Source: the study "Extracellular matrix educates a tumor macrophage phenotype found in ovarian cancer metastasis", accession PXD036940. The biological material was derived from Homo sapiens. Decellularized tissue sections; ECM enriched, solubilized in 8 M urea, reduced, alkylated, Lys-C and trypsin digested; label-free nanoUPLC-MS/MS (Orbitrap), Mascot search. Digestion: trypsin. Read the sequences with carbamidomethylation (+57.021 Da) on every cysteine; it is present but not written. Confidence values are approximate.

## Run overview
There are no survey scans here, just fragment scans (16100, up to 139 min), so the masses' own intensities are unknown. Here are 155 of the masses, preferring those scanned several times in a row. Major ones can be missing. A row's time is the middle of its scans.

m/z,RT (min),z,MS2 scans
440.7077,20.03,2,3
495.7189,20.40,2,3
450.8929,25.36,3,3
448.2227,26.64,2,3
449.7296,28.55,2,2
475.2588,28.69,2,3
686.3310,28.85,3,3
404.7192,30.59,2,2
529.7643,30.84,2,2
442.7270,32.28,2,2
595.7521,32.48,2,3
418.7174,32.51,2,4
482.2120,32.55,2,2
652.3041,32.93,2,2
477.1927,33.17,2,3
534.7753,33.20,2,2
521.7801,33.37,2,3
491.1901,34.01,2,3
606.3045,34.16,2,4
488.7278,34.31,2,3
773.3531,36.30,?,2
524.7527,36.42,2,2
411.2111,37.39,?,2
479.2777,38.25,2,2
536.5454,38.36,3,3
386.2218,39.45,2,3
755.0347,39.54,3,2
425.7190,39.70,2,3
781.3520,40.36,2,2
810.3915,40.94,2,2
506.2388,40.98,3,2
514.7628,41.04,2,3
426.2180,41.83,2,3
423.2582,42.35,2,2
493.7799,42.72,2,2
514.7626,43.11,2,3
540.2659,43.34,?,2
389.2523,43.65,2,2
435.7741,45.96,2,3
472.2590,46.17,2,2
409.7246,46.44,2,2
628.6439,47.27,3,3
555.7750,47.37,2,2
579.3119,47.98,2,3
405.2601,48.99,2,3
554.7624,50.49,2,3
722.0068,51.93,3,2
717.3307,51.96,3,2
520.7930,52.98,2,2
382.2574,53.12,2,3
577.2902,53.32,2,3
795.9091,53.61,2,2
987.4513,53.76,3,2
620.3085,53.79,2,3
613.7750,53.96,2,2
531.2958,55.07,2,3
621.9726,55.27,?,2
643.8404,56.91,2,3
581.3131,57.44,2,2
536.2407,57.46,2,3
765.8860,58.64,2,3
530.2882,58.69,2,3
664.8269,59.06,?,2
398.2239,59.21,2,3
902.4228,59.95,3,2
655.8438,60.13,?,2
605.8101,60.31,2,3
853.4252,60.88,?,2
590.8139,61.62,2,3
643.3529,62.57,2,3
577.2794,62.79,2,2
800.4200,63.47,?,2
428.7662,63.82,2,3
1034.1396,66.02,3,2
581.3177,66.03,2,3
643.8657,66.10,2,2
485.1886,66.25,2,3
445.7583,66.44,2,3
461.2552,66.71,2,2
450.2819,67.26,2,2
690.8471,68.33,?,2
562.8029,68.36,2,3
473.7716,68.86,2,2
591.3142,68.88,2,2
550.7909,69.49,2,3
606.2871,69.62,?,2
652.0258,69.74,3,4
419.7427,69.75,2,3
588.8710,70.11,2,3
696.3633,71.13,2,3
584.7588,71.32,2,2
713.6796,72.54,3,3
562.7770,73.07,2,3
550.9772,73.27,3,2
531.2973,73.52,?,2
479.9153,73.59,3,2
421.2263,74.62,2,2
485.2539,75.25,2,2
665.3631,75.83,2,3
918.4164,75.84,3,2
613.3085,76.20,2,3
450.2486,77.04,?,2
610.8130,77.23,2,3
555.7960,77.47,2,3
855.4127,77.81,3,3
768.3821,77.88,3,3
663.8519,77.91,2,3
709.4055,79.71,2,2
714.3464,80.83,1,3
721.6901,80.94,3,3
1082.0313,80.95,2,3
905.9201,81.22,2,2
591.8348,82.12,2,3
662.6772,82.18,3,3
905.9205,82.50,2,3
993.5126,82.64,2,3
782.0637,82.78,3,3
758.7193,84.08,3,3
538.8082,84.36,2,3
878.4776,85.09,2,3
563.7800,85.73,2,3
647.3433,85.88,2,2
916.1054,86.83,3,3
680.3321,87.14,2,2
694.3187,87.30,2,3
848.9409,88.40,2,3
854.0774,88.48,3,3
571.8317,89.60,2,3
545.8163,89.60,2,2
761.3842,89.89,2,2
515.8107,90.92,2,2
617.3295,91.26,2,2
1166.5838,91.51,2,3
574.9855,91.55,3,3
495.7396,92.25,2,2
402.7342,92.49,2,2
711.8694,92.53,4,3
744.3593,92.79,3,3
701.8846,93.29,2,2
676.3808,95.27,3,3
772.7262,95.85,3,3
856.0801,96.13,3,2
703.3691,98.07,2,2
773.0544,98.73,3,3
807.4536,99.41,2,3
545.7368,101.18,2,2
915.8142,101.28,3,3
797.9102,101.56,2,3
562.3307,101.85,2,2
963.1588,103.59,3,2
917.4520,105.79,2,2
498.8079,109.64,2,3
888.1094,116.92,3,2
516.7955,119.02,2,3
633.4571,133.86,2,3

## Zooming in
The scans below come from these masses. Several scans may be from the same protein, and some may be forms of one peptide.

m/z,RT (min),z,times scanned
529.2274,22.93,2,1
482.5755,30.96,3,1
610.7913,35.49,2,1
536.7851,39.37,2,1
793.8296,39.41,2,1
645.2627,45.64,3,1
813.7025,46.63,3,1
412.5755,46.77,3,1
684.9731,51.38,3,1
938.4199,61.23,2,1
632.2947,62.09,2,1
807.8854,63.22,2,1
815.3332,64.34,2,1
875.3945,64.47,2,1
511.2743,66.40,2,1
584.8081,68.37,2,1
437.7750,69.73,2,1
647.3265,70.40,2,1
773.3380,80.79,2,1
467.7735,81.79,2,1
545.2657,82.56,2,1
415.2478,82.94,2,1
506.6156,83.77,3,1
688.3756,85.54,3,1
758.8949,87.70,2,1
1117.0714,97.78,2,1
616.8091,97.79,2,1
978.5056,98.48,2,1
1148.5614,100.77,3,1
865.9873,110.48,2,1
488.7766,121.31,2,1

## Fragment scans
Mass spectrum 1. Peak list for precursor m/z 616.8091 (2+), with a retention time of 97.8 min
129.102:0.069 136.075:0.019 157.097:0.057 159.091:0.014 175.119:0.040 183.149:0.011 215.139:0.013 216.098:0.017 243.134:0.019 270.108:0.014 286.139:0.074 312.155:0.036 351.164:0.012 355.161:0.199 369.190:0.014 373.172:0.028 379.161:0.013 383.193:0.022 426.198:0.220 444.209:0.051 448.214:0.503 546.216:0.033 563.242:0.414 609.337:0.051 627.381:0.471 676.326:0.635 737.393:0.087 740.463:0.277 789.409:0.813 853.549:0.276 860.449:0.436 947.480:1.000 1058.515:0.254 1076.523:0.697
Interpretation: [Carbamyl]-IESALLDGSER, probability 85%
Explained peaks: 129.102 is a1 | 157.097 is b1 | 175.119 is y1 | 286.139 is b2 | 355.161 is b3-H2O | 373.172 is b3 | 426.198 is b4-H2O | 444.209 is b4 | 448.214 is y4 | 546.216 is y5-NH3 | 563.242 is y5 | 676.326 is y6 | 789.409 is y7 | 860.449 is y8 | 947.480 is y9 | 1076.523 is y10

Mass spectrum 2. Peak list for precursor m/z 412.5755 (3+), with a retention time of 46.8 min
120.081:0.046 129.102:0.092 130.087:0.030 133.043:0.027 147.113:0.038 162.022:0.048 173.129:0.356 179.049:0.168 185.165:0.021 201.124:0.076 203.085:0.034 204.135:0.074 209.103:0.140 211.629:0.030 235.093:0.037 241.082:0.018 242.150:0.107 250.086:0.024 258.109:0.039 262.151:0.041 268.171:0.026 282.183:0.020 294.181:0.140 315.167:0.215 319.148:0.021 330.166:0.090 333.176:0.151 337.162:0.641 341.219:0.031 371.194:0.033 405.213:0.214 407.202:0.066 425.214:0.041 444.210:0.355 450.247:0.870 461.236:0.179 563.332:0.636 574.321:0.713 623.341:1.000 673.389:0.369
Interpretation: AHQILVLQEGK, probability 99%
Explained peaks: 129.102 is y1-H2O | 130.087 is y1-NH3 | 147.113 is y1 | 204.135 is y2 | 209.103 is b2 | 242.150 is int. QI | 258.109 is int. QE | 315.167 is y3-H2O | 319.148 is b3-H2O | 333.176 is y3 | 337.162 is b3 | 341.219 is int. VLQ | 371.194 is int. LQE | 444.210 is y4-NH3 | 450.247 is b4 | 461.236 is y4 | 563.332 is b5 | 574.321 is y5 | 673.389 is y6

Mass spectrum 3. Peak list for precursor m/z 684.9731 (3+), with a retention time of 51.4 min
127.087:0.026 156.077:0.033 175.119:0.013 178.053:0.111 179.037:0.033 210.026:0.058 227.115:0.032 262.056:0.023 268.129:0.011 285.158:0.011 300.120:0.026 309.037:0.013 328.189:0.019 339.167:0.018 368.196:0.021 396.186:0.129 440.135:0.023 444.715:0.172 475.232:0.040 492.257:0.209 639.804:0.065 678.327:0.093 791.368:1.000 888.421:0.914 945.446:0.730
Interpretation: GPP[Oxidation]GAP[Oxidation]GEMGPQGPP[Oxidation]GEP[Oxidation]GFR, probability 35%
Explained peaks: 127.087 is a2 | 175.119 is y1 | 268.129 is b3 | 300.120 is int. P[Oxidation]GE | 339.167 is int. PP[Oxidation]GA | 396.186 is b5 | 444.715 is y8++ | 475.232 is y4-NH3 | 492.257 is y4 | 678.327 is y6 | 791.368 is y7 | 888.421 is y8 | 945.446 is y9

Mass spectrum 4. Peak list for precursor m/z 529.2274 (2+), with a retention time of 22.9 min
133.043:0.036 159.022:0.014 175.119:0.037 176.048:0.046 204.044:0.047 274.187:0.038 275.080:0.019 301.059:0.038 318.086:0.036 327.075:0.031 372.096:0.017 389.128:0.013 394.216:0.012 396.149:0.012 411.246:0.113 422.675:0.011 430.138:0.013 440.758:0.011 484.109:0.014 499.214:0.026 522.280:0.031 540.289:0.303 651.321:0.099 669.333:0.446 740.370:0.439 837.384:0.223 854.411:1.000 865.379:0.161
Interpretation: [Carbamyl]-CNAEEHVR, probability 90%
Explained peaks: 133.043 is immonium C(cam) | 175.119 is y1 | 176.048 is a1 | 204.044 is b1 | 274.187 is y2 | 301.059 is b2-NH3 | 318.086 is b2 | 372.096 is b3-NH3 | 389.128 is b3 | 394.216 is y3-NH3 | 396.149 is int. EEH | 411.246 is y3 | 522.280 is y4-H2O | 540.289 is y4 | 651.321 is y5-H2O | 669.333 is y5 | 740.370 is y6 | 837.384 is y7-NH3 | 854.411 is y7

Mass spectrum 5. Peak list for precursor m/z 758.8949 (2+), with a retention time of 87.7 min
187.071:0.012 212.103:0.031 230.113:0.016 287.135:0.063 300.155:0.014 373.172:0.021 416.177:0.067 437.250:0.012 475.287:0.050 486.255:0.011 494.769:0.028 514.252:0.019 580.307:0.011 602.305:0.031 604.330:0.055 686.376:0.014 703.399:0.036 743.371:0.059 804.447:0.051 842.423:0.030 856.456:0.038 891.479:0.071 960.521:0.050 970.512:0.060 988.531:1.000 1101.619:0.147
Interpretation: [Carbamyl]-SVGELPSTVESLQK, probability 90%
Explained peaks: 187.071 is int. GE | 212.103 is b2-H2O | 230.113 is b2 | 287.135 is b3 | 300.155 is int. GEL | 416.177 is b4 | 475.287 is y4 | 486.255 is y9-NH3++ | 494.769 is y9++ | 514.252 is int. PSTVE | 604.330 is y5 | 686.376 is y6-NH3 | 703.399 is y6 | 804.447 is y7 | 891.479 is y8 | 970.512 is y9-H2O | 988.531 is y9 | 1101.619 is y10

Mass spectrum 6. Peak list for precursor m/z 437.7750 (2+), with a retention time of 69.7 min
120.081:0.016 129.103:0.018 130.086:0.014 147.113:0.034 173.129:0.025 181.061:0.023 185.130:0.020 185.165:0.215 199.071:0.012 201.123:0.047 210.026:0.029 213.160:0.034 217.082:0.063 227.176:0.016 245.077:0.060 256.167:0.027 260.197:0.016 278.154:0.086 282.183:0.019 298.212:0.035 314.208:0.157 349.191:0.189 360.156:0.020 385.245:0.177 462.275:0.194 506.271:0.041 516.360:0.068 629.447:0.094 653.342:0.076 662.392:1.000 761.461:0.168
Interpretation: LVSIIAMK, probability 99%
Explained peaks: 129.103 is y1-H2O | 130.086 is y1-NH3 | 147.113 is y1 | 173.129 is int. SI-CO | 185.130 is int. IA | 185.165 is a2 | 201.123 is int. SI | 213.160 is b2 | 227.176 is int. II | 278.154 is y2 | 282.183 is b3-H2O | 298.212 is int. IIA | 314.208 is int. SII | 349.191 is y3 | 385.245 is int. SIIA | 462.275 is y4 | 662.392 is y6 | 761.461 is y7

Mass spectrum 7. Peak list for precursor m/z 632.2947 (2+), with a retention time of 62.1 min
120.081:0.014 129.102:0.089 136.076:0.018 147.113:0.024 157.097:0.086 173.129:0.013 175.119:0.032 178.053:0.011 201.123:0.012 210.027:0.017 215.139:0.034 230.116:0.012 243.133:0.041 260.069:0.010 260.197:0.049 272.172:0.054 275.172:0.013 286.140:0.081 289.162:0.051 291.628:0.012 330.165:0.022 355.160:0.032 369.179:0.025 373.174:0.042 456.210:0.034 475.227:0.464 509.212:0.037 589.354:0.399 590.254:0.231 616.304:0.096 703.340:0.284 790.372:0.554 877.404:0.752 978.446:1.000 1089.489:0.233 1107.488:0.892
Interpretation: [Carbamyl]-IETSSLDGENR, probability 85%
Explained peaks: 129.102 is a1 | 157.097 is b1 | 173.129 is int. SL-CO | 175.119 is y1 | 201.123 is int. SL | 286.140 is b2 | 289.162 is y2 | 369.179 is b3-H2O | 373.174 is int. SLDG | 456.210 is b4-H2O | 475.227 is y4 | 590.254 is y5 | 703.340 is y6 | 790.372 is y7 | 877.404 is y8 | 978.446 is y9 | 1107.488 is y10

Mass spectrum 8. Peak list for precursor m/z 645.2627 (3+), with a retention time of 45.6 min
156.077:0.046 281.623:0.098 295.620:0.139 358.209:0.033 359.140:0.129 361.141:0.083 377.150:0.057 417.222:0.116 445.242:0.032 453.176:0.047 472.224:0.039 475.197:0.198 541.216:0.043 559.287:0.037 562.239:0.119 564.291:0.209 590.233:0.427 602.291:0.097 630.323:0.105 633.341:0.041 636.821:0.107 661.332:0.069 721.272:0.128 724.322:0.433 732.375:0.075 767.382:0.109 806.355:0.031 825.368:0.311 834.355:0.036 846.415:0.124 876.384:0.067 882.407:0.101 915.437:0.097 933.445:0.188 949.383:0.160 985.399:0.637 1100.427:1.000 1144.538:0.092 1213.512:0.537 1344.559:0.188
Interpretation: HEEGHMLN[Deamidated]CTCFGQGR, probability 99%
Explained peaks: 295.620 is b5++ | 361.141 is b6++ | 417.222 is y4 | 453.176 is b4 | 475.197 is b8++ | 562.239 is a5 | 564.291 is y5 | 590.233 is b5 | 721.272 is b6 | 724.322 is y6 | 825.368 is y7 | 834.355 is b7 | 949.383 is b8 | 985.399 is y8 | 1100.427 is y9 | 1213.512 is y10 | 1344.559 is y11

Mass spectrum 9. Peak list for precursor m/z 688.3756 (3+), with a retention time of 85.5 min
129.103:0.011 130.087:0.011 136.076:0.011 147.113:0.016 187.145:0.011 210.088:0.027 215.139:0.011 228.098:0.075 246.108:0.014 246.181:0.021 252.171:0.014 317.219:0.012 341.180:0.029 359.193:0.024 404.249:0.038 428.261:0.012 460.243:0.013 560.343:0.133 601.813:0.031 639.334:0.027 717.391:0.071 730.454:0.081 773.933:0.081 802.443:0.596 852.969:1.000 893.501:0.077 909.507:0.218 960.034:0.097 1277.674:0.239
Interpretation: [Carbamyl]-TTLTGLRPGTEYGIGVSAVK, probability 85%
Explained peaks: 129.103 is y1-H2O | 130.087 is y1-NH3 | 136.076 is immonium Y | 147.113 is y1 | 187.145 is int. TL-CO | 215.139 is int. TL | 228.098 is b2-H2O | 246.108 is b2 | 246.181 is y2 | 317.219 is y3 | 341.180 is b3-H2O | 359.193 is b3 | 404.249 is y4 | 428.261 is int. TGLR | 460.243 is b4 | 560.343 is y6 | 639.334 is y13++ | 717.391 is y14++ | 730.454 is y8 | 773.933 is y15++ | 802.443 is y16++ | 852.969 is y17++ | 893.501 is y9 | 909.507 is y18++ | 960.034 is y19++ | 1277.674 is y13

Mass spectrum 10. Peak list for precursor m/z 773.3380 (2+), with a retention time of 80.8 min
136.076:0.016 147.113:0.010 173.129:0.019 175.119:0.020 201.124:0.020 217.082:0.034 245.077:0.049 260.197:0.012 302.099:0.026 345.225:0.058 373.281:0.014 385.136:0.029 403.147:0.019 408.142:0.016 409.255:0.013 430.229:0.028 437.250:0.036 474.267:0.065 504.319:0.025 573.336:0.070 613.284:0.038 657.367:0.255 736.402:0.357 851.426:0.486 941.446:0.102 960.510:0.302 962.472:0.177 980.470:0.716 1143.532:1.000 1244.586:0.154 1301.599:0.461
Interpretation: DQ[Deamidated]GTYEDYVEGLR, probability 98%
Explained peaks: 136.076 is immonium Y | 175.119 is y1 | 217.082 is a2 | 245.077 is b2 | 302.099 is b3 | 345.225 is y3 | 385.136 is b4-H2O | 403.147 is b4 | 408.142 is int. YED | 474.267 is y4 | 573.336 is y5 | 736.402 is y6 | 851.426 is y7 | 980.470 is y8 | 1143.532 is y9 | 1244.586 is y10 | 1301.599 is y11

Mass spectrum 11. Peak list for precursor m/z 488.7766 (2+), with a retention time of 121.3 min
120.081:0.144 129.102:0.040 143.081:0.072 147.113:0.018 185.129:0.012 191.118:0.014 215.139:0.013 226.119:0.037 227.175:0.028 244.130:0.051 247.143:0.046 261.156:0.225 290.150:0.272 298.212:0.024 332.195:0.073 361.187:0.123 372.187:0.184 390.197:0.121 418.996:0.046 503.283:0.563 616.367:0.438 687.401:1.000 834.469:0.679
Interpretation: [Carbamyl]-VFAILENK, probability 85%
Explained peaks: 120.081 is immonium F | 129.102 is y1-H2O | 143.081 is b1 | 147.113 is y1 | 185.129 is int. AI | 227.175 is int. IL | 244.130 is y2-NH3 | 261.156 is y2 | 290.150 is b2 | 298.212 is int. AIL | 332.195 is int. FAI | 361.187 is b3 | 372.187 is y3-H2O | 390.197 is y3 | 503.283 is y4 | 616.367 is y5 | 687.401 is y6 | 834.469 is y7

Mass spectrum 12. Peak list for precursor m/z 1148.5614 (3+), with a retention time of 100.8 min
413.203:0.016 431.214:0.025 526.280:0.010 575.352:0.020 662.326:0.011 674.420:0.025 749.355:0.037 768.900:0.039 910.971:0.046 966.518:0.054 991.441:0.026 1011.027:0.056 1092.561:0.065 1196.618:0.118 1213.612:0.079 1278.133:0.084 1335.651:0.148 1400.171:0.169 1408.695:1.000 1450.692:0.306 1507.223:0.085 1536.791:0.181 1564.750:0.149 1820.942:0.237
Interpretation: TTIDLTEDENQYSIGNLKPDTEYEVSLISR, probability 99%
Explained peaks: 413.203 is b4-H2O | 431.214 is b4 | 575.352 is y5 | 674.420 is y6 | 768.900 is y13++ | 910.971 is y16++ | 966.518 is y8 | 1011.027 is y18++ | 1092.561 is y19++ | 1196.618 is y10 | 1213.612 is y21++ | 1278.133 is y22++ | 1335.651 is y23++ | 1400.171 is y24++ | 1408.695 is y12 | 1450.692 is y25++ | 1507.223 is y26++ | 1536.791 is y13 | 1564.750 is y27++ | 1820.942 is y16

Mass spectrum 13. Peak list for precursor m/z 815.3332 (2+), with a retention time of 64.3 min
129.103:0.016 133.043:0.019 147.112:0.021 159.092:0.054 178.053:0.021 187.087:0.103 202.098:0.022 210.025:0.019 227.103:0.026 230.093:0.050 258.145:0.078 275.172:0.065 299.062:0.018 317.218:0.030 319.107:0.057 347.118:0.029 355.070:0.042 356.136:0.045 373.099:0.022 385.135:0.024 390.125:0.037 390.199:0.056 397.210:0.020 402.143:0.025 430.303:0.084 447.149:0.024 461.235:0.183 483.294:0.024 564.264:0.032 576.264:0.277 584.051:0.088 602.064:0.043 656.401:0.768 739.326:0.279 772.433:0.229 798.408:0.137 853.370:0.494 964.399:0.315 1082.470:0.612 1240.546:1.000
Interpretation: [Carbamyl]-WCGTTQNYDADQK, probability 85%
Explained peaks: 129.103 is y1-H2O | 133.043 is immonium C(cam) | 147.112 is y1 | 159.092 is immonium W | 202.098 is a1 | 230.093 is b1 | 258.145 is y2-NH3 | 275.172 is y2 | 319.107 is int. CGT | 390.125 is b2 | 390.199 is y3 | 447.149 is b3 | 461.235 is y4 | 576.264 is y5 | 739.326 is y6 | 853.370 is y7 | 964.399 is y8-NH3 | 1082.470 is y9 | 1240.546 is y11

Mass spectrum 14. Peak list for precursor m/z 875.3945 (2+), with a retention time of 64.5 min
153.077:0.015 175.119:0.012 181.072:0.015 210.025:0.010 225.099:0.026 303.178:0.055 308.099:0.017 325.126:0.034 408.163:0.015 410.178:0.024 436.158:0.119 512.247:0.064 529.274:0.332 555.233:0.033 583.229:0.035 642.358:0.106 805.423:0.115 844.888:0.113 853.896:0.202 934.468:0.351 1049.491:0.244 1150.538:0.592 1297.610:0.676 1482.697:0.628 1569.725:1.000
Interpretation: [Carbamyl]-HSGQFTDEYLPEQR, probability 90%
Explained peaks: 153.077 is a1 | 175.119 is y1 | 181.072 is b1 | 303.178 is y2 | 325.126 is b3 | 436.158 is b4-NH3 | 512.247 is y4-NH3 | 529.274 is y4 | 583.229 is b5-NH3 | 642.358 is y5 | 805.423 is y6 | 934.468 is y7 | 1049.491 is y8 | 1150.538 is y9 | 1297.610 is y10 | 1482.697 is y12 | 1569.725 is y13

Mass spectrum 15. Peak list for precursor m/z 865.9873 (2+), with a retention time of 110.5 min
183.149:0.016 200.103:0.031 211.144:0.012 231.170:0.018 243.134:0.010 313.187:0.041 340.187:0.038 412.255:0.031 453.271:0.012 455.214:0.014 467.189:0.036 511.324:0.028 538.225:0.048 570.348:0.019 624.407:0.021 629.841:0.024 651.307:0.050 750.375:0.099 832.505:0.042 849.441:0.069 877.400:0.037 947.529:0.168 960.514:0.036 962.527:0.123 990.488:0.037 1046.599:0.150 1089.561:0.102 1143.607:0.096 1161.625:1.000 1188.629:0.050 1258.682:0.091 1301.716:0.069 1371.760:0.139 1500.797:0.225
Interpretation: AQLVVIAHDVDPIELV, probability 99%
Explained peaks: 183.149 is int. PI-CO | 200.103 is b2 | 211.144 is int. PI | 231.170 is y2 | 243.134 is int. IE | 313.187 is b3 | 340.187 is int. PIE | 412.255 is b4 | 453.271 is int. PIEL | 455.214 is int. DPIE | 467.189 is int. HDVD | 511.324 is b5 | 570.348 is y5 | 624.407 is b6 | 629.841 is b12++ | 832.505 is b8 | 947.529 is b9 | 1046.599 is b10 | 1089.561 is y10-H2O | 1143.607 is b11-H2O | 1161.625 is b11 | 1258.682 is b12 | 1301.716 is y12-H2O | 1371.760 is b13 | 1500.797 is b14

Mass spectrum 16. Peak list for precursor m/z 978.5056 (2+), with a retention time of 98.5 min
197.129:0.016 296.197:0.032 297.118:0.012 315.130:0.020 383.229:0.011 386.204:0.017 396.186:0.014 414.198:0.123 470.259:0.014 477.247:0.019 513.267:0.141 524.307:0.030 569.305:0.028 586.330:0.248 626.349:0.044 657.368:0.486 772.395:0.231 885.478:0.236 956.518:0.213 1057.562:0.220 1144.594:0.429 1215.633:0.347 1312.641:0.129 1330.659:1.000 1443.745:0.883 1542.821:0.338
Interpretation: [Carbamyl]-SSPVVIDASTAIDAPSNLR, probability 80%
Explained peaks: 197.129 is int. PV | 296.197 is int. PVV | 297.118 is b3-H2O | 315.130 is b3 | 383.229 is int. SPVV | 386.204 is a4 | 396.186 is b4-H2O | 414.198 is b4 | 513.267 is b5 | 524.307 is int. PVVID | 569.305 is y5-NH3 | 586.330 is y5 | 626.349 is b6 | 657.368 is y6 | 772.395 is y7 | 885.478 is y8 | 956.518 is y9 | 1057.562 is y10 | 1144.594 is y11 | 1215.633 is y12 | 1312.641 is y13-H2O | 1330.659 is y13 | 1443.745 is y14 | 1542.821 is y15

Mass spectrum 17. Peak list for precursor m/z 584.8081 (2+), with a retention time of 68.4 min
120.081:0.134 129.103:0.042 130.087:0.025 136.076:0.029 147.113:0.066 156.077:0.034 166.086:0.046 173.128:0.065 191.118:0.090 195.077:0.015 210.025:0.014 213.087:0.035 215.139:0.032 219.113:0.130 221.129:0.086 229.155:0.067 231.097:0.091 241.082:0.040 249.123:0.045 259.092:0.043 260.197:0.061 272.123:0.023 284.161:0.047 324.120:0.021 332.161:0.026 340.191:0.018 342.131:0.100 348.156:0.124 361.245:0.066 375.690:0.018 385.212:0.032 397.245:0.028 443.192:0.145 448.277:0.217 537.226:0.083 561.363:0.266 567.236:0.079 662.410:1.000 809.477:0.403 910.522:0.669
Interpretation: EETFTLSTIK, probability 99%
Explained peaks: 120.081 is immonium F | 129.103 is y1-H2O | 130.087 is y1-NH3 | 147.113 is y1 | 215.139 is int. TL | 221.129 is int. TF-CO | 231.097 is a2 | 241.082 is b2-H2O | 249.123 is int. TF | 259.092 is b2 | 260.197 is y2 | 342.131 is b3-H2O | 361.245 is y3 | 448.277 is y4 | 561.363 is y5 | 662.410 is y6 | 809.477 is y7 | 910.522 is y8

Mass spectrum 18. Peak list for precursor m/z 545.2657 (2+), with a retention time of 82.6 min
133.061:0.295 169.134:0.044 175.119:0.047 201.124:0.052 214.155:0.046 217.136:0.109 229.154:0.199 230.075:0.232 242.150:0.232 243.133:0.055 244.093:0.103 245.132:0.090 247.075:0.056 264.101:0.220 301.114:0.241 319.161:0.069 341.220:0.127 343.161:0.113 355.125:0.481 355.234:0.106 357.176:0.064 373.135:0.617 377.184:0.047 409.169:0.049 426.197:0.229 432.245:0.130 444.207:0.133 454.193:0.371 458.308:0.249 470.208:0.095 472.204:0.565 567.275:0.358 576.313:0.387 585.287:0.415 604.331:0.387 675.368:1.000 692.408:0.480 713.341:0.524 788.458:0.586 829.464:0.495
Interpretation: EDQVIQLMN, probability 99%
Explained peaks: 133.061 is y1 | 247.075 is y2-NH3 | 264.101 is y2 | 341.220 is int. QVI | 343.161 is int. DQV | 355.125 is b3-H2O | 355.234 is int. IQL | 373.135 is b3 | 377.184 is y3 | 444.207 is a4 | 454.193 is b4-H2O | 472.204 is b4 | 567.275 is b5-H2O | 585.287 is b5 | 713.341 is b6

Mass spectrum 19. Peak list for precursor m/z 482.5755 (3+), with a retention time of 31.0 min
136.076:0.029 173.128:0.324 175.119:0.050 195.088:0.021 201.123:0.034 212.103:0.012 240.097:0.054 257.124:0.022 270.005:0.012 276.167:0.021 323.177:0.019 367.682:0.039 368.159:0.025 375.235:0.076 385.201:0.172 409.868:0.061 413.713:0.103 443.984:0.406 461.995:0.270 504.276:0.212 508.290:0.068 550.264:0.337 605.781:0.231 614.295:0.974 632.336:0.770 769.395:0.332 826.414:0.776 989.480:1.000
Interpretation: SIQQYGHQEVTR, probability 99%
Explained peaks: 136.076 is immonium Y | 173.128 is a2 | 175.119 is y1 | 195.088 is int. GH | 201.123 is b2 | 257.124 is int. QQ | 276.167 is y2 | 375.235 is y3 | 385.201 is y6++ | 413.713 is y7++ | 504.276 is y4 | 550.264 is y9-H2O++ | 614.295 is y10-H2O++ | 632.336 is y5 | 769.395 is y6 | 826.414 is y7 | 989.480 is y8

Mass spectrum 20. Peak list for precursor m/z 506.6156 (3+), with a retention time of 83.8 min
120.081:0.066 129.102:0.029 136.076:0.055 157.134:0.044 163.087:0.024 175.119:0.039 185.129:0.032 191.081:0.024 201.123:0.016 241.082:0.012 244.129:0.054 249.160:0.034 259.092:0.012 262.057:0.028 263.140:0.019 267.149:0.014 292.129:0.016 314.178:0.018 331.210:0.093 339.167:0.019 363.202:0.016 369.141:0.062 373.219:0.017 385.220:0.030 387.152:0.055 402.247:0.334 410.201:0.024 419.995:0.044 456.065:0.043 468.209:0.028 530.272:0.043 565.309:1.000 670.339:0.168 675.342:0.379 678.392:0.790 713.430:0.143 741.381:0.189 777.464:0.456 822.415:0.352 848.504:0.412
Interpretation: AIEEQVAVIYAGVR, probability 99%
Explained peaks: 136.076 is immonium Y | 157.134 is a2 | 175.119 is y1 | 185.129 is b2 | 241.082 is int. EE-H2O | 259.092 is int. EE | 292.129 is int. YAG | 331.210 is y3 | 369.141 is int. EEQ-H2O | 385.220 is y4-NH3 | 387.152 is int. EEQ | 402.247 is y4 | 565.309 is y5 | 670.339 is b6 | 678.392 is y6 | 741.381 is b7 | 777.464 is y7 | 848.504 is y8

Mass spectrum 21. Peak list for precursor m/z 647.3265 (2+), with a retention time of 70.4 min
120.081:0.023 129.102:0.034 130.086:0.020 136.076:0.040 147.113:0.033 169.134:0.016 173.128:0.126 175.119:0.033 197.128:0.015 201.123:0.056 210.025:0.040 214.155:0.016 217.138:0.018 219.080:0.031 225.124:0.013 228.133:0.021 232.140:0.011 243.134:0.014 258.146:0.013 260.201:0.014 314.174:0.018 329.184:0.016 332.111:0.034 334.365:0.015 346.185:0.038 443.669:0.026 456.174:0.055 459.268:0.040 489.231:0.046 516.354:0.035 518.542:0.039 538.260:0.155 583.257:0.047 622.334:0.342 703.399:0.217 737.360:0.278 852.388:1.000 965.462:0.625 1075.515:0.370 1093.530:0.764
Interpretation: TVQLDDYLNGR, probability 99%
Explained peaks: 136.076 is immonium Y | 173.128 is a2 | 175.119 is y1 | 201.123 is b2 | 228.133 is int. VQ | 232.140 is y2 | 329.184 is b3 | 346.185 is y3 | 459.268 is y4 | 538.260 is y9-H2O++ | 622.334 is y5 | 737.360 is y6 | 852.388 is y7 | 965.462 is y8 | 1075.515 is y9-H2O | 1093.530 is y9

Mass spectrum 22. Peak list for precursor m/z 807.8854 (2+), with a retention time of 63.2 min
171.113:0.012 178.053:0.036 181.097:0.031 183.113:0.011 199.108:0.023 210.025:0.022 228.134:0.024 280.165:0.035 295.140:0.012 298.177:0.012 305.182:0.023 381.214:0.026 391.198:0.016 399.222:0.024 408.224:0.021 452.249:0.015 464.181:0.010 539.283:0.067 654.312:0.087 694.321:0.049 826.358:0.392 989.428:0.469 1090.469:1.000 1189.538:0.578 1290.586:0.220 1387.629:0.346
Interpretation: LNPTVTYGN[Deamidated]DSFSAK, probability 98%
Explained peaks: 171.113 is int. PT-CO | 181.097 is int. PT-H2O | 199.108 is int. PT | 228.134 is b2 | 280.165 is int. PTV-H2O | 298.177 is int. PTV | 305.182 is y3 | 399.222 is int. PTVT | 408.224 is b4-H2O | 452.249 is y4 | 539.283 is y5 | 654.312 is y6 | 694.321 is y13++ | 826.358 is y8 | 989.428 is y9 | 1090.469 is y10 | 1189.538 is y11 | 1290.586 is y12 | 1387.629 is y13

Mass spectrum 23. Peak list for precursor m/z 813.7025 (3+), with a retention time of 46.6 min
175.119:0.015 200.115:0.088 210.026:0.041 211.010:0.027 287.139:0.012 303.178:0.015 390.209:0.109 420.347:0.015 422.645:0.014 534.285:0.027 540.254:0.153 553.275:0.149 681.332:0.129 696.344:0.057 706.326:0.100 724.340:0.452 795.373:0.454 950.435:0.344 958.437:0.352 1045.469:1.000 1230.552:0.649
Interpretation: [Carbamyl]-RPGGEPSPEGTTGQSYNQYSQR, probability 90%
Explained peaks: 175.119 is y1 | 200.115 is b1 | 303.178 is y2 | 390.209 is y3 | 540.254 is b5 | 553.275 is y4 | 681.332 is y5 | 696.344 is a7 | 706.326 is b7-H2O | 724.340 is b7 | 795.373 is y6 | 950.435 is b9 | 958.437 is y7 | 1045.469 is y8 | 1230.552 is y10

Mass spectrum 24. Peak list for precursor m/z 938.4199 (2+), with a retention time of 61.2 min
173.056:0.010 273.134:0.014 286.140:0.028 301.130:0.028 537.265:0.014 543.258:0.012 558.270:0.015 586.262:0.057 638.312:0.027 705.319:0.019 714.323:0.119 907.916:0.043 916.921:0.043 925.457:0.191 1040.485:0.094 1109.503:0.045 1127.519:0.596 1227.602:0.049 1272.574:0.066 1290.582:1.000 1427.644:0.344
Interpretation: [Carbamyl]-ELYHYSDSTVTSTSSR, probability 90%
Explained peaks: 173.056 is b1 | 273.134 is int. YH-CO | 286.140 is b2 | 301.130 is int. YH | 537.265 is y5 | 558.270 is a4 | 586.262 is b4 | 638.312 is y6 | 705.319 is y13-H2O++ | 714.323 is y13++ | 925.457 is y9 | 1040.485 is y10 | 1109.503 is y11-H2O | 1127.519 is y11 | 1272.574 is y12-H2O | 1290.582 is y12 | 1427.644 is y13

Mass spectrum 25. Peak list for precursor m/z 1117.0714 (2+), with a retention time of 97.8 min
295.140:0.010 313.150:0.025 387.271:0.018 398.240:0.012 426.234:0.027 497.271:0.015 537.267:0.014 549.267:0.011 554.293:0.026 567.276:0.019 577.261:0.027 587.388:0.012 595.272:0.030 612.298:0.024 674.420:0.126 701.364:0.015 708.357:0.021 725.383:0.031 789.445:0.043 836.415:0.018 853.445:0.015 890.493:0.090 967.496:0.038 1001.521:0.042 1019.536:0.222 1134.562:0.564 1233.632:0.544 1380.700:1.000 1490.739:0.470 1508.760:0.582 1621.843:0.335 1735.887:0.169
Interpretation: LDAPTNLQFVN[Deamidated]ETDSTVLVR, probability 99%
Explained peaks: 295.140 is int. PTN-H2O | 313.150 is int. PTN | 387.271 is y3 | 426.234 is int. PTNL | 554.293 is int. PTNLQ | 587.388 is y5 | 595.272 is b6-NH3 | 612.298 is b6 | 674.420 is y6 | 701.364 is int. PTNLQF | 708.357 is b7-NH3 | 725.383 is b7 | 789.445 is y7 | 836.415 is b8-NH3 | 853.445 is b8 | 890.493 is y8 | 967.496 is y17++ | 1001.521 is y9-H2O | 1019.536 is y9 | 1134.562 is y10 | 1233.632 is y11 | 1380.700 is y12 | 1490.739 is y13-H2O | 1508.760 is y13 | 1621.843 is y14 | 1735.887 is y15

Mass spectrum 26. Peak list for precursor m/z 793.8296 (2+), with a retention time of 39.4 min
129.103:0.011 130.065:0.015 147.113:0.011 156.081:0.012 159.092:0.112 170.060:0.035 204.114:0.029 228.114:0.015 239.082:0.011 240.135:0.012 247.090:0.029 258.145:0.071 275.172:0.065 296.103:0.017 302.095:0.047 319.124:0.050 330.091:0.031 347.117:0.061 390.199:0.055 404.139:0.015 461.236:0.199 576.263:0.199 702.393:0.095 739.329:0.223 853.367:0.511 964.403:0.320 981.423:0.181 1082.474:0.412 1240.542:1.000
Compared with scan 13, this peptide measures about 43.01 Da lighter. Shared peaks include that scan's y2, y3, y4, y5, y6, y7, y9 and y11. Moved by the same mass: scan 13's b2 to 347.117, b3 to 404.139.
Interpretation: WCGTTQNYDADQK, probability 99%
Explained peaks: 129.103 is y1-H2O | 147.113 is y1 | 159.092 is immonium W | 258.145 is y2-NH3 | 275.172 is y2 | 319.124 is a2 | 347.117 is b2 | 390.199 is y3 | 404.139 is b3 | 461.236 is y4 | 576.263 is y5 | 739.329 is y6 | 853.367 is y7 | 964.403 is y8-NH3 | 981.423 is y8 | 1082.474 is y9 | 1240.542 is y11

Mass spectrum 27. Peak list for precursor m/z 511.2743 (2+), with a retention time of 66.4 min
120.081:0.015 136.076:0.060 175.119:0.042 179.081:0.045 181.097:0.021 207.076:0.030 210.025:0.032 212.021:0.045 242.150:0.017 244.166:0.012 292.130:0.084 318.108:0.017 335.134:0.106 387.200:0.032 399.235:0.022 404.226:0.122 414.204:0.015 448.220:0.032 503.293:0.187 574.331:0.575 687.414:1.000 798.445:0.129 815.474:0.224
Interpretation: [Carbamyl]-YQLAVTQR, probability 85%
Explained peaks: 136.076 is immonium Y | 175.119 is y1 | 179.081 is a1 | 207.076 is b1 | 242.150 is int. QL | 318.108 is b2-NH3 | 335.134 is b2 | 387.200 is y3-NH3 | 399.235 is y7-H2O++ | 404.226 is y3 | 448.220 is b3 | 503.293 is y4 | 574.331 is y5 | 687.414 is y6 | 798.445 is y7-NH3 | 815.474 is y7

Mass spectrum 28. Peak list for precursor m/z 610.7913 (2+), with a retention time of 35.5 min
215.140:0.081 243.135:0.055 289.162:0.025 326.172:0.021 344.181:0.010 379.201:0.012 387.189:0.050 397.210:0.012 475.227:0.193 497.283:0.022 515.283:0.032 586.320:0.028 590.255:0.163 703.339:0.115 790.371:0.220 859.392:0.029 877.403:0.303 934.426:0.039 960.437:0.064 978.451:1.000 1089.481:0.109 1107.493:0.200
Relative to scan 7, the neutral mass is about 43.01 Da lighter. Recurring here: that scan's y2, y4, y5, y6, y7, y8, y9 and y10. Moved by the same mass: that scan's b2 to 243.135.
Interpretation: IETSSLDGENR, probability 99%
Explained peaks: 215.140 is a2 | 243.135 is b2 | 289.162 is y2 | 326.172 is b3-H2O | 344.181 is b3 | 475.227 is y4 | 590.255 is y5 | 703.339 is y6 | 790.371 is y7 | 859.392 is y8-H2O | 877.403 is y8 | 960.437 is y9-H2O | 978.451 is y9 | 1089.481 is y10-H2O | 1107.493 is y10

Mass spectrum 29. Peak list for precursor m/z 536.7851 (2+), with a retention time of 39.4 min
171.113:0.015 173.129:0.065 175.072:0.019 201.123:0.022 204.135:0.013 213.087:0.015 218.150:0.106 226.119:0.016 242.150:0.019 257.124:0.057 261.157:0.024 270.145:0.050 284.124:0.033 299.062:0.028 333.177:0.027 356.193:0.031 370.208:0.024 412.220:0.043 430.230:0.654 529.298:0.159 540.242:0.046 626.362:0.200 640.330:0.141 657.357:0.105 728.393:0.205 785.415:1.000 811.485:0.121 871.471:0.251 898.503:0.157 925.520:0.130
Interpretation: SSLGAQVPDAK, probability 99%
Explained peaks: 171.113 is int. LG | 175.072 is b2 | 201.123 is y2-NH3 | 213.087 is int. PD | 218.150 is y2 | 242.150 is int. LGA | 257.124 is int. GAQ | 270.145 is b3-H2O | 284.124 is int. PDA | 333.177 is y3 | 356.193 is int. GAQV | 370.208 is int. LGAQ | 412.220 is y4-H2O | 430.230 is y4 | 529.298 is y5 | 640.330 is y6-NH3 | 657.357 is y6 | 728.393 is y7 | 785.415 is y8 | 898.503 is y9

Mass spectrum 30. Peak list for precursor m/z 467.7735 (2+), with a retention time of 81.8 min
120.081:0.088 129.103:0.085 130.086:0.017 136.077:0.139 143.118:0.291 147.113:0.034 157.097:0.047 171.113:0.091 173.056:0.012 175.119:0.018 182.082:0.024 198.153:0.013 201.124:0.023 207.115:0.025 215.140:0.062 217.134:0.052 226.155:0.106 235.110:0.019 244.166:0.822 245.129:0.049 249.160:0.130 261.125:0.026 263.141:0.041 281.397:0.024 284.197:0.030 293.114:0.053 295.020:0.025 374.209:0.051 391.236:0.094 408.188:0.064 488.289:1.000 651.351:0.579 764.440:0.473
Interpretation: GLLYPFPK, probability 99%
Explained peaks: 120.081 is immonium F | 129.103 is y1-H2O | 130.086 is y1-NH3 | 136.077 is immonium Y | 143.118 is a2 | 147.113 is y1 | 171.113 is b2 | 217.134 is int. PF-CO | 226.155 is y2-H2O | 244.166 is y2 | 245.129 is int. PF | 261.125 is int. YP | 284.197 is b3 | 374.209 is y3-NH3 | 391.236 is y3 | 488.289 is y4 | 651.351 is y5 | 764.440 is y6

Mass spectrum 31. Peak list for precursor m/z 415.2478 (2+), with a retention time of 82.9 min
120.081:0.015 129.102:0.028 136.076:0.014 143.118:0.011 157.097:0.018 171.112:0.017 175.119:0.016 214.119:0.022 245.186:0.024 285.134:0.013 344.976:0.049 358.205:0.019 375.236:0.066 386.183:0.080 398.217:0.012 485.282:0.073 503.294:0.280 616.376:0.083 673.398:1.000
Interpretation: VGGLQTVR, probability 99%
Explained peaks: 129.102 is a2 | 143.118 is int. GL-CO | 157.097 is b2 | 171.112 is int. GL | 175.119 is y1 | 214.119 is b3 | 358.205 is y3-NH3 | 375.236 is y3 | 485.282 is y4-H2O | 503.294 is y4 | 616.376 is y5 | 673.398 is y6

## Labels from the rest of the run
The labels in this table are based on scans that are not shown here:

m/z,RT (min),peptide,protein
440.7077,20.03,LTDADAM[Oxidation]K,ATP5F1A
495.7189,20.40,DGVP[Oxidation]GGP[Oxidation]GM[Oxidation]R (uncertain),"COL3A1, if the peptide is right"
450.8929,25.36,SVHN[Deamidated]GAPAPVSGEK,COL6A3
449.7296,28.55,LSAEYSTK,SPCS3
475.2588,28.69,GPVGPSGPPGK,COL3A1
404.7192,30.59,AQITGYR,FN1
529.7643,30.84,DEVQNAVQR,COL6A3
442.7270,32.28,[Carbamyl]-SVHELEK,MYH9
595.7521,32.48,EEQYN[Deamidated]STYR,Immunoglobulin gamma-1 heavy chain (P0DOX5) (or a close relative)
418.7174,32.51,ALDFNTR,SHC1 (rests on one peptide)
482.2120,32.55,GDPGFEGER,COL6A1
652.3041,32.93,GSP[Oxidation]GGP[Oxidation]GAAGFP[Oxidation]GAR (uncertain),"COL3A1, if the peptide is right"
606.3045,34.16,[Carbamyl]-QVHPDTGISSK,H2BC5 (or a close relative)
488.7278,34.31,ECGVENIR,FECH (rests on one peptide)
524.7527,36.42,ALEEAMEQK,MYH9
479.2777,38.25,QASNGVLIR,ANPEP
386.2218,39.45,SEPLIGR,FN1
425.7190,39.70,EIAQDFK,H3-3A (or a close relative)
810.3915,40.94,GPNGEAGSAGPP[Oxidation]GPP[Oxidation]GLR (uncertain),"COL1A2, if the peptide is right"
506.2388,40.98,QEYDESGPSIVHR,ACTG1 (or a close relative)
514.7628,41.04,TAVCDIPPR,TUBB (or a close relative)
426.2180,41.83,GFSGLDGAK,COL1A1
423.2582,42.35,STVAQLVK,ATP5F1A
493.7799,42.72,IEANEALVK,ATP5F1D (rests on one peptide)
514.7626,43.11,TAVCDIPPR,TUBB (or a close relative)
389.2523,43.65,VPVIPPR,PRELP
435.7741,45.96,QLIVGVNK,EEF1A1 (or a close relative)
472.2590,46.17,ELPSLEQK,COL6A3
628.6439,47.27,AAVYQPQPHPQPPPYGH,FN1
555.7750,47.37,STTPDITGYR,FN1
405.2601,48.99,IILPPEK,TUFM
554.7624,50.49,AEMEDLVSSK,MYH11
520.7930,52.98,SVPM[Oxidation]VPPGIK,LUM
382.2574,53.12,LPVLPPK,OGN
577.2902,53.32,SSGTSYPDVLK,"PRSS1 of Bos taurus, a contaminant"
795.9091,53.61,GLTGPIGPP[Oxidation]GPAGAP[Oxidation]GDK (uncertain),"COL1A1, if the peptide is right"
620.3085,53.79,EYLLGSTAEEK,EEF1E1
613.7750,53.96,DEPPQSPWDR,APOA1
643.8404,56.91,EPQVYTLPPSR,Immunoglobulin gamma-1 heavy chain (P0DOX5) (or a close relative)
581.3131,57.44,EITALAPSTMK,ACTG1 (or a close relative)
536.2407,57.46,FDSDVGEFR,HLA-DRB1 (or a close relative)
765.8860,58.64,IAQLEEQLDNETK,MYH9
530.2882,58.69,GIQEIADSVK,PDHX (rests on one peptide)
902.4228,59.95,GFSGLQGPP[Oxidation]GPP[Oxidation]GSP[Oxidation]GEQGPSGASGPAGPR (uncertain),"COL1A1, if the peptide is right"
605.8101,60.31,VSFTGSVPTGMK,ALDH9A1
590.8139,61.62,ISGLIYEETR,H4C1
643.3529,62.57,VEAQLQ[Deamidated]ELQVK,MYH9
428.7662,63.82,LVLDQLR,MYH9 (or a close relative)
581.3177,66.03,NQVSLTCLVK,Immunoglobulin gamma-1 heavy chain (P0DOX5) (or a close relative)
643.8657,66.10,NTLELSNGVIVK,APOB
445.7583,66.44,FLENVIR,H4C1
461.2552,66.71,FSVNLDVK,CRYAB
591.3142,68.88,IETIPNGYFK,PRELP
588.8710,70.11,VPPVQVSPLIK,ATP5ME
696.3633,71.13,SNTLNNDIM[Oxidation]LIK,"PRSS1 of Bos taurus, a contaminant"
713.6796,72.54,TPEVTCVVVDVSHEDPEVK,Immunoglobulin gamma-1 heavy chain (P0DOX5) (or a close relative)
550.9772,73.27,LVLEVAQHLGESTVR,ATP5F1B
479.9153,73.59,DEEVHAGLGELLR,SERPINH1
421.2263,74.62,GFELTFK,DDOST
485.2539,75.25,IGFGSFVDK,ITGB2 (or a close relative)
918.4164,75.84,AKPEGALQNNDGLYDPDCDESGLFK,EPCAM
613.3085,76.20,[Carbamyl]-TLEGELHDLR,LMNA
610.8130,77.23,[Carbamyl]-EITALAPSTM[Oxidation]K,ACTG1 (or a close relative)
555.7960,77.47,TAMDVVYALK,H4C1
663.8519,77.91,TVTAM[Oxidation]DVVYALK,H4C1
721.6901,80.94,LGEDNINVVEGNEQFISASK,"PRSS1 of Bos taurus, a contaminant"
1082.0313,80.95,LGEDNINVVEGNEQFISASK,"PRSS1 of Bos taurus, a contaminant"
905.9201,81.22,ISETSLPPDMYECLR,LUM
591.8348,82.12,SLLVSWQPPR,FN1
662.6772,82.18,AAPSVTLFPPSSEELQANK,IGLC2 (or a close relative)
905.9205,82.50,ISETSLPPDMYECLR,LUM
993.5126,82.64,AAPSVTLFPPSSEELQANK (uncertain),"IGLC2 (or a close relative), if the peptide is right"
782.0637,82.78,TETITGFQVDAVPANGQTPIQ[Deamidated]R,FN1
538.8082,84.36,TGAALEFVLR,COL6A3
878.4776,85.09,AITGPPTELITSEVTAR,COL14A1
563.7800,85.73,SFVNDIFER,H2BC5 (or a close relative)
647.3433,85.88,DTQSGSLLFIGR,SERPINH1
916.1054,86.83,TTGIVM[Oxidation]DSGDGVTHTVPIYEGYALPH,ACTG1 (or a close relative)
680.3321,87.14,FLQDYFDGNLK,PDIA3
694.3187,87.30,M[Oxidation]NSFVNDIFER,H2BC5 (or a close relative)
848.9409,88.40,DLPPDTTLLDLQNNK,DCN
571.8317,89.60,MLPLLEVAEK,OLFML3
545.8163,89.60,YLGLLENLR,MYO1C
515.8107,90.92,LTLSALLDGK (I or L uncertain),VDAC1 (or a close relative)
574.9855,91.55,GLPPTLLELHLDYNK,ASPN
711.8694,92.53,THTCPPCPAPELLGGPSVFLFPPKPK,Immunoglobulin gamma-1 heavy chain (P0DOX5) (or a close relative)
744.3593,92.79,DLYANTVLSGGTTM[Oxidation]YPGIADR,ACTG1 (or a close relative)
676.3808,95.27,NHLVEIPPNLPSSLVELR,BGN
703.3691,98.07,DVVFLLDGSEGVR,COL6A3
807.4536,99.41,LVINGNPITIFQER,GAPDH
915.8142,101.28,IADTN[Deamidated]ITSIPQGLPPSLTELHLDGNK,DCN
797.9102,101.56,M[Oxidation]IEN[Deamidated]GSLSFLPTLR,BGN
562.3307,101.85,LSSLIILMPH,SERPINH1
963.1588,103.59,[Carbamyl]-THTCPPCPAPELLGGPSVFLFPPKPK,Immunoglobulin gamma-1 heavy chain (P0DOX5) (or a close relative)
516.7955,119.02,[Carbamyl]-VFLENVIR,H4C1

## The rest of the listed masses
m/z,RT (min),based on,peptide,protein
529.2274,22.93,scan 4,[Carbamyl]-CNAEEHVR,LAMP1
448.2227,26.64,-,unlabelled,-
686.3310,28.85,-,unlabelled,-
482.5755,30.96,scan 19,SIQQYGHQEVTR,FN1
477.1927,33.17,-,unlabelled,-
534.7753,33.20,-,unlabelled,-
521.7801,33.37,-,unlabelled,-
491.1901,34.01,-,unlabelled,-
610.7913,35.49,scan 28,IETSSLDGENR,NID2
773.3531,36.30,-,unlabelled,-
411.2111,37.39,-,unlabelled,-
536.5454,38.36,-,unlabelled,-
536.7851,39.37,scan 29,SSLGAQVPDAK,RPN2
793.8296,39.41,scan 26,WCGTTQNYDADQK,FN1
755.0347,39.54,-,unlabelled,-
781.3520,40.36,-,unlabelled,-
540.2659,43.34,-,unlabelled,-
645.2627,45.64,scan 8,HEEGHMLN[Deamidated]CTCFGQGR,FN1
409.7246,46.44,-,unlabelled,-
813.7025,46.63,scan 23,[Carbamyl]-RPGGEPSPEGTTGQSYNQYSQR,FN1
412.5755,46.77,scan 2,AHQILVLQEGK,TAP2
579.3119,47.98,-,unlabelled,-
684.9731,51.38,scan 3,GPP[Oxidation]GAP[Oxidation]GEMGPQGPP[Oxidation]GEP[Oxidation]GFR (only a guess),"COL4A2, if the peptide is right"
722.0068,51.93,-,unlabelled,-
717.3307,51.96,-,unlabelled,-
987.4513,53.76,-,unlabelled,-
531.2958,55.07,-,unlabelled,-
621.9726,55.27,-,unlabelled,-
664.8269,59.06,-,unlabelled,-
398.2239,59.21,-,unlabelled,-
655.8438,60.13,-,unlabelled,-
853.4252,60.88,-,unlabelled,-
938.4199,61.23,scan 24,[Carbamyl]-ELYHYSDSTVTSTSSR,NID2
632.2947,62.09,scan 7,[Carbamyl]-IETSSLDGENR,NID2
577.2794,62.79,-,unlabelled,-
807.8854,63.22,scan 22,LNPTVTYGN[Deamidated]DSFSAK,ICAM1
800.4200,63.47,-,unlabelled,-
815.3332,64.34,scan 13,[Carbamyl]-WCGTTQNYDADQK,FN1
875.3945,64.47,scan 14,[Carbamyl]-HSGQFTDEYLPEQR,NID2
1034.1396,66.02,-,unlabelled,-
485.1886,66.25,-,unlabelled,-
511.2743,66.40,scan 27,[Carbamyl]-YQLAVTQR,AOC3
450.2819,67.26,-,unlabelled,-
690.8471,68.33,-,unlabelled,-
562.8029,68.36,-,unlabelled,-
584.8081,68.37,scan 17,EETFTLSTIK,COPG1
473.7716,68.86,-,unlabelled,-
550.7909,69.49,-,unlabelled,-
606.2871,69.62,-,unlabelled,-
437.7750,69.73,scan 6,LVSIIAMK,TNC
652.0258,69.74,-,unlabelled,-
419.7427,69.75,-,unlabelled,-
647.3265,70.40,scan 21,TVQLDDYLNGR,GSN
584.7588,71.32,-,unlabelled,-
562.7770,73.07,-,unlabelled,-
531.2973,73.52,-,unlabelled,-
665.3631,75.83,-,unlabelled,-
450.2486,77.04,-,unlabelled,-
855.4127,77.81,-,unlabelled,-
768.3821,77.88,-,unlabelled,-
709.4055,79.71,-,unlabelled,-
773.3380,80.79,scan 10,DQ[Deamidated]GTYEDYVEGLR,MYL6
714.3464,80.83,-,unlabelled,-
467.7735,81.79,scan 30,GLLYPFPK,TNC
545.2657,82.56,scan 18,EDQVIQLMN,RPN2
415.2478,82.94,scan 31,VGGLQTVR,TAP2
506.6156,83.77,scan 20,AIEEQVAVIYAGVR,ATP5F1A
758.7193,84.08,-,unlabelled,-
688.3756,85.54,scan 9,[Carbamyl]-TTLTGLRPGTEYGIGVSAVK,TNC
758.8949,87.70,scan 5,[Carbamyl]-SVGELPSTVESLQK,CKAP4
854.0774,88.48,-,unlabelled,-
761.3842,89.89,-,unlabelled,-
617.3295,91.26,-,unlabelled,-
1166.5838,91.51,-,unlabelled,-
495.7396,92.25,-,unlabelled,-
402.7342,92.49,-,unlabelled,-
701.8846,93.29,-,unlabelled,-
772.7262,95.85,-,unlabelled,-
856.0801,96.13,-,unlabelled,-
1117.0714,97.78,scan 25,LDAPTNLQFVN[Deamidated]ETDSTVLVR,FN1
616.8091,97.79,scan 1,[Carbamyl]-IESALLDGSER,NID2
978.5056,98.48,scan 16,[Carbamyl]-SSPVVIDASTAIDAPSNLR (uncertain),"FN1, if the peptide is right"
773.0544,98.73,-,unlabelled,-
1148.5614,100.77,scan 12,TTIDLTEDENQYSIGNLKPDTEYEVSLISR,TNC
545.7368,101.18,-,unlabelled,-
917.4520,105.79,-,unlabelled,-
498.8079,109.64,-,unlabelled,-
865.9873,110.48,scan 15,AQLVVIAHDVDPIELV,RPL7A
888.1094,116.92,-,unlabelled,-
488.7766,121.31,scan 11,[Carbamyl]-VFAILENK,TNC
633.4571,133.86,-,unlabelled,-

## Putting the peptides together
- Scans 1, 7, 14, 24 and 28: 4 peptides of Nidogen-2 (NID2, Q14112). These scans cover residues 668-683, 1210-1220, 1255-1265 and 1344-1357 of its 1375 residues.
- Scans 2 and 31: 2 peptides of Antigen peptide transporter 2 (TAP2, Q03519). These scans cover residues 336-343 and 669-679 of its 686 residues.
- Scans 6, 9, 11, 12 and 30: 5 peptides of Tenascin (TNC, P24821). These scans cover residues 692-699, 847-876, 950-969, 1776-1783 and 1975-1982 of its 2201 residues.
- Scans 8, 13, 19, 23, 25 and 26: 5 peptides of Fibronectin (FN1, P02751). These scans cover residues 445-457, 535-550, 683-694, 997-1016 and 2426-2447 of its 2477 residues. Scan 16 may belong here too.
- Scans 18 and 29: 2 peptides of Dolichyl-diphosphooligosaccharide--protein glycosyltransferase subunit 2 (RPN2, P04844). These scans cover residues 59-69 and 230-238 of its 631 residues.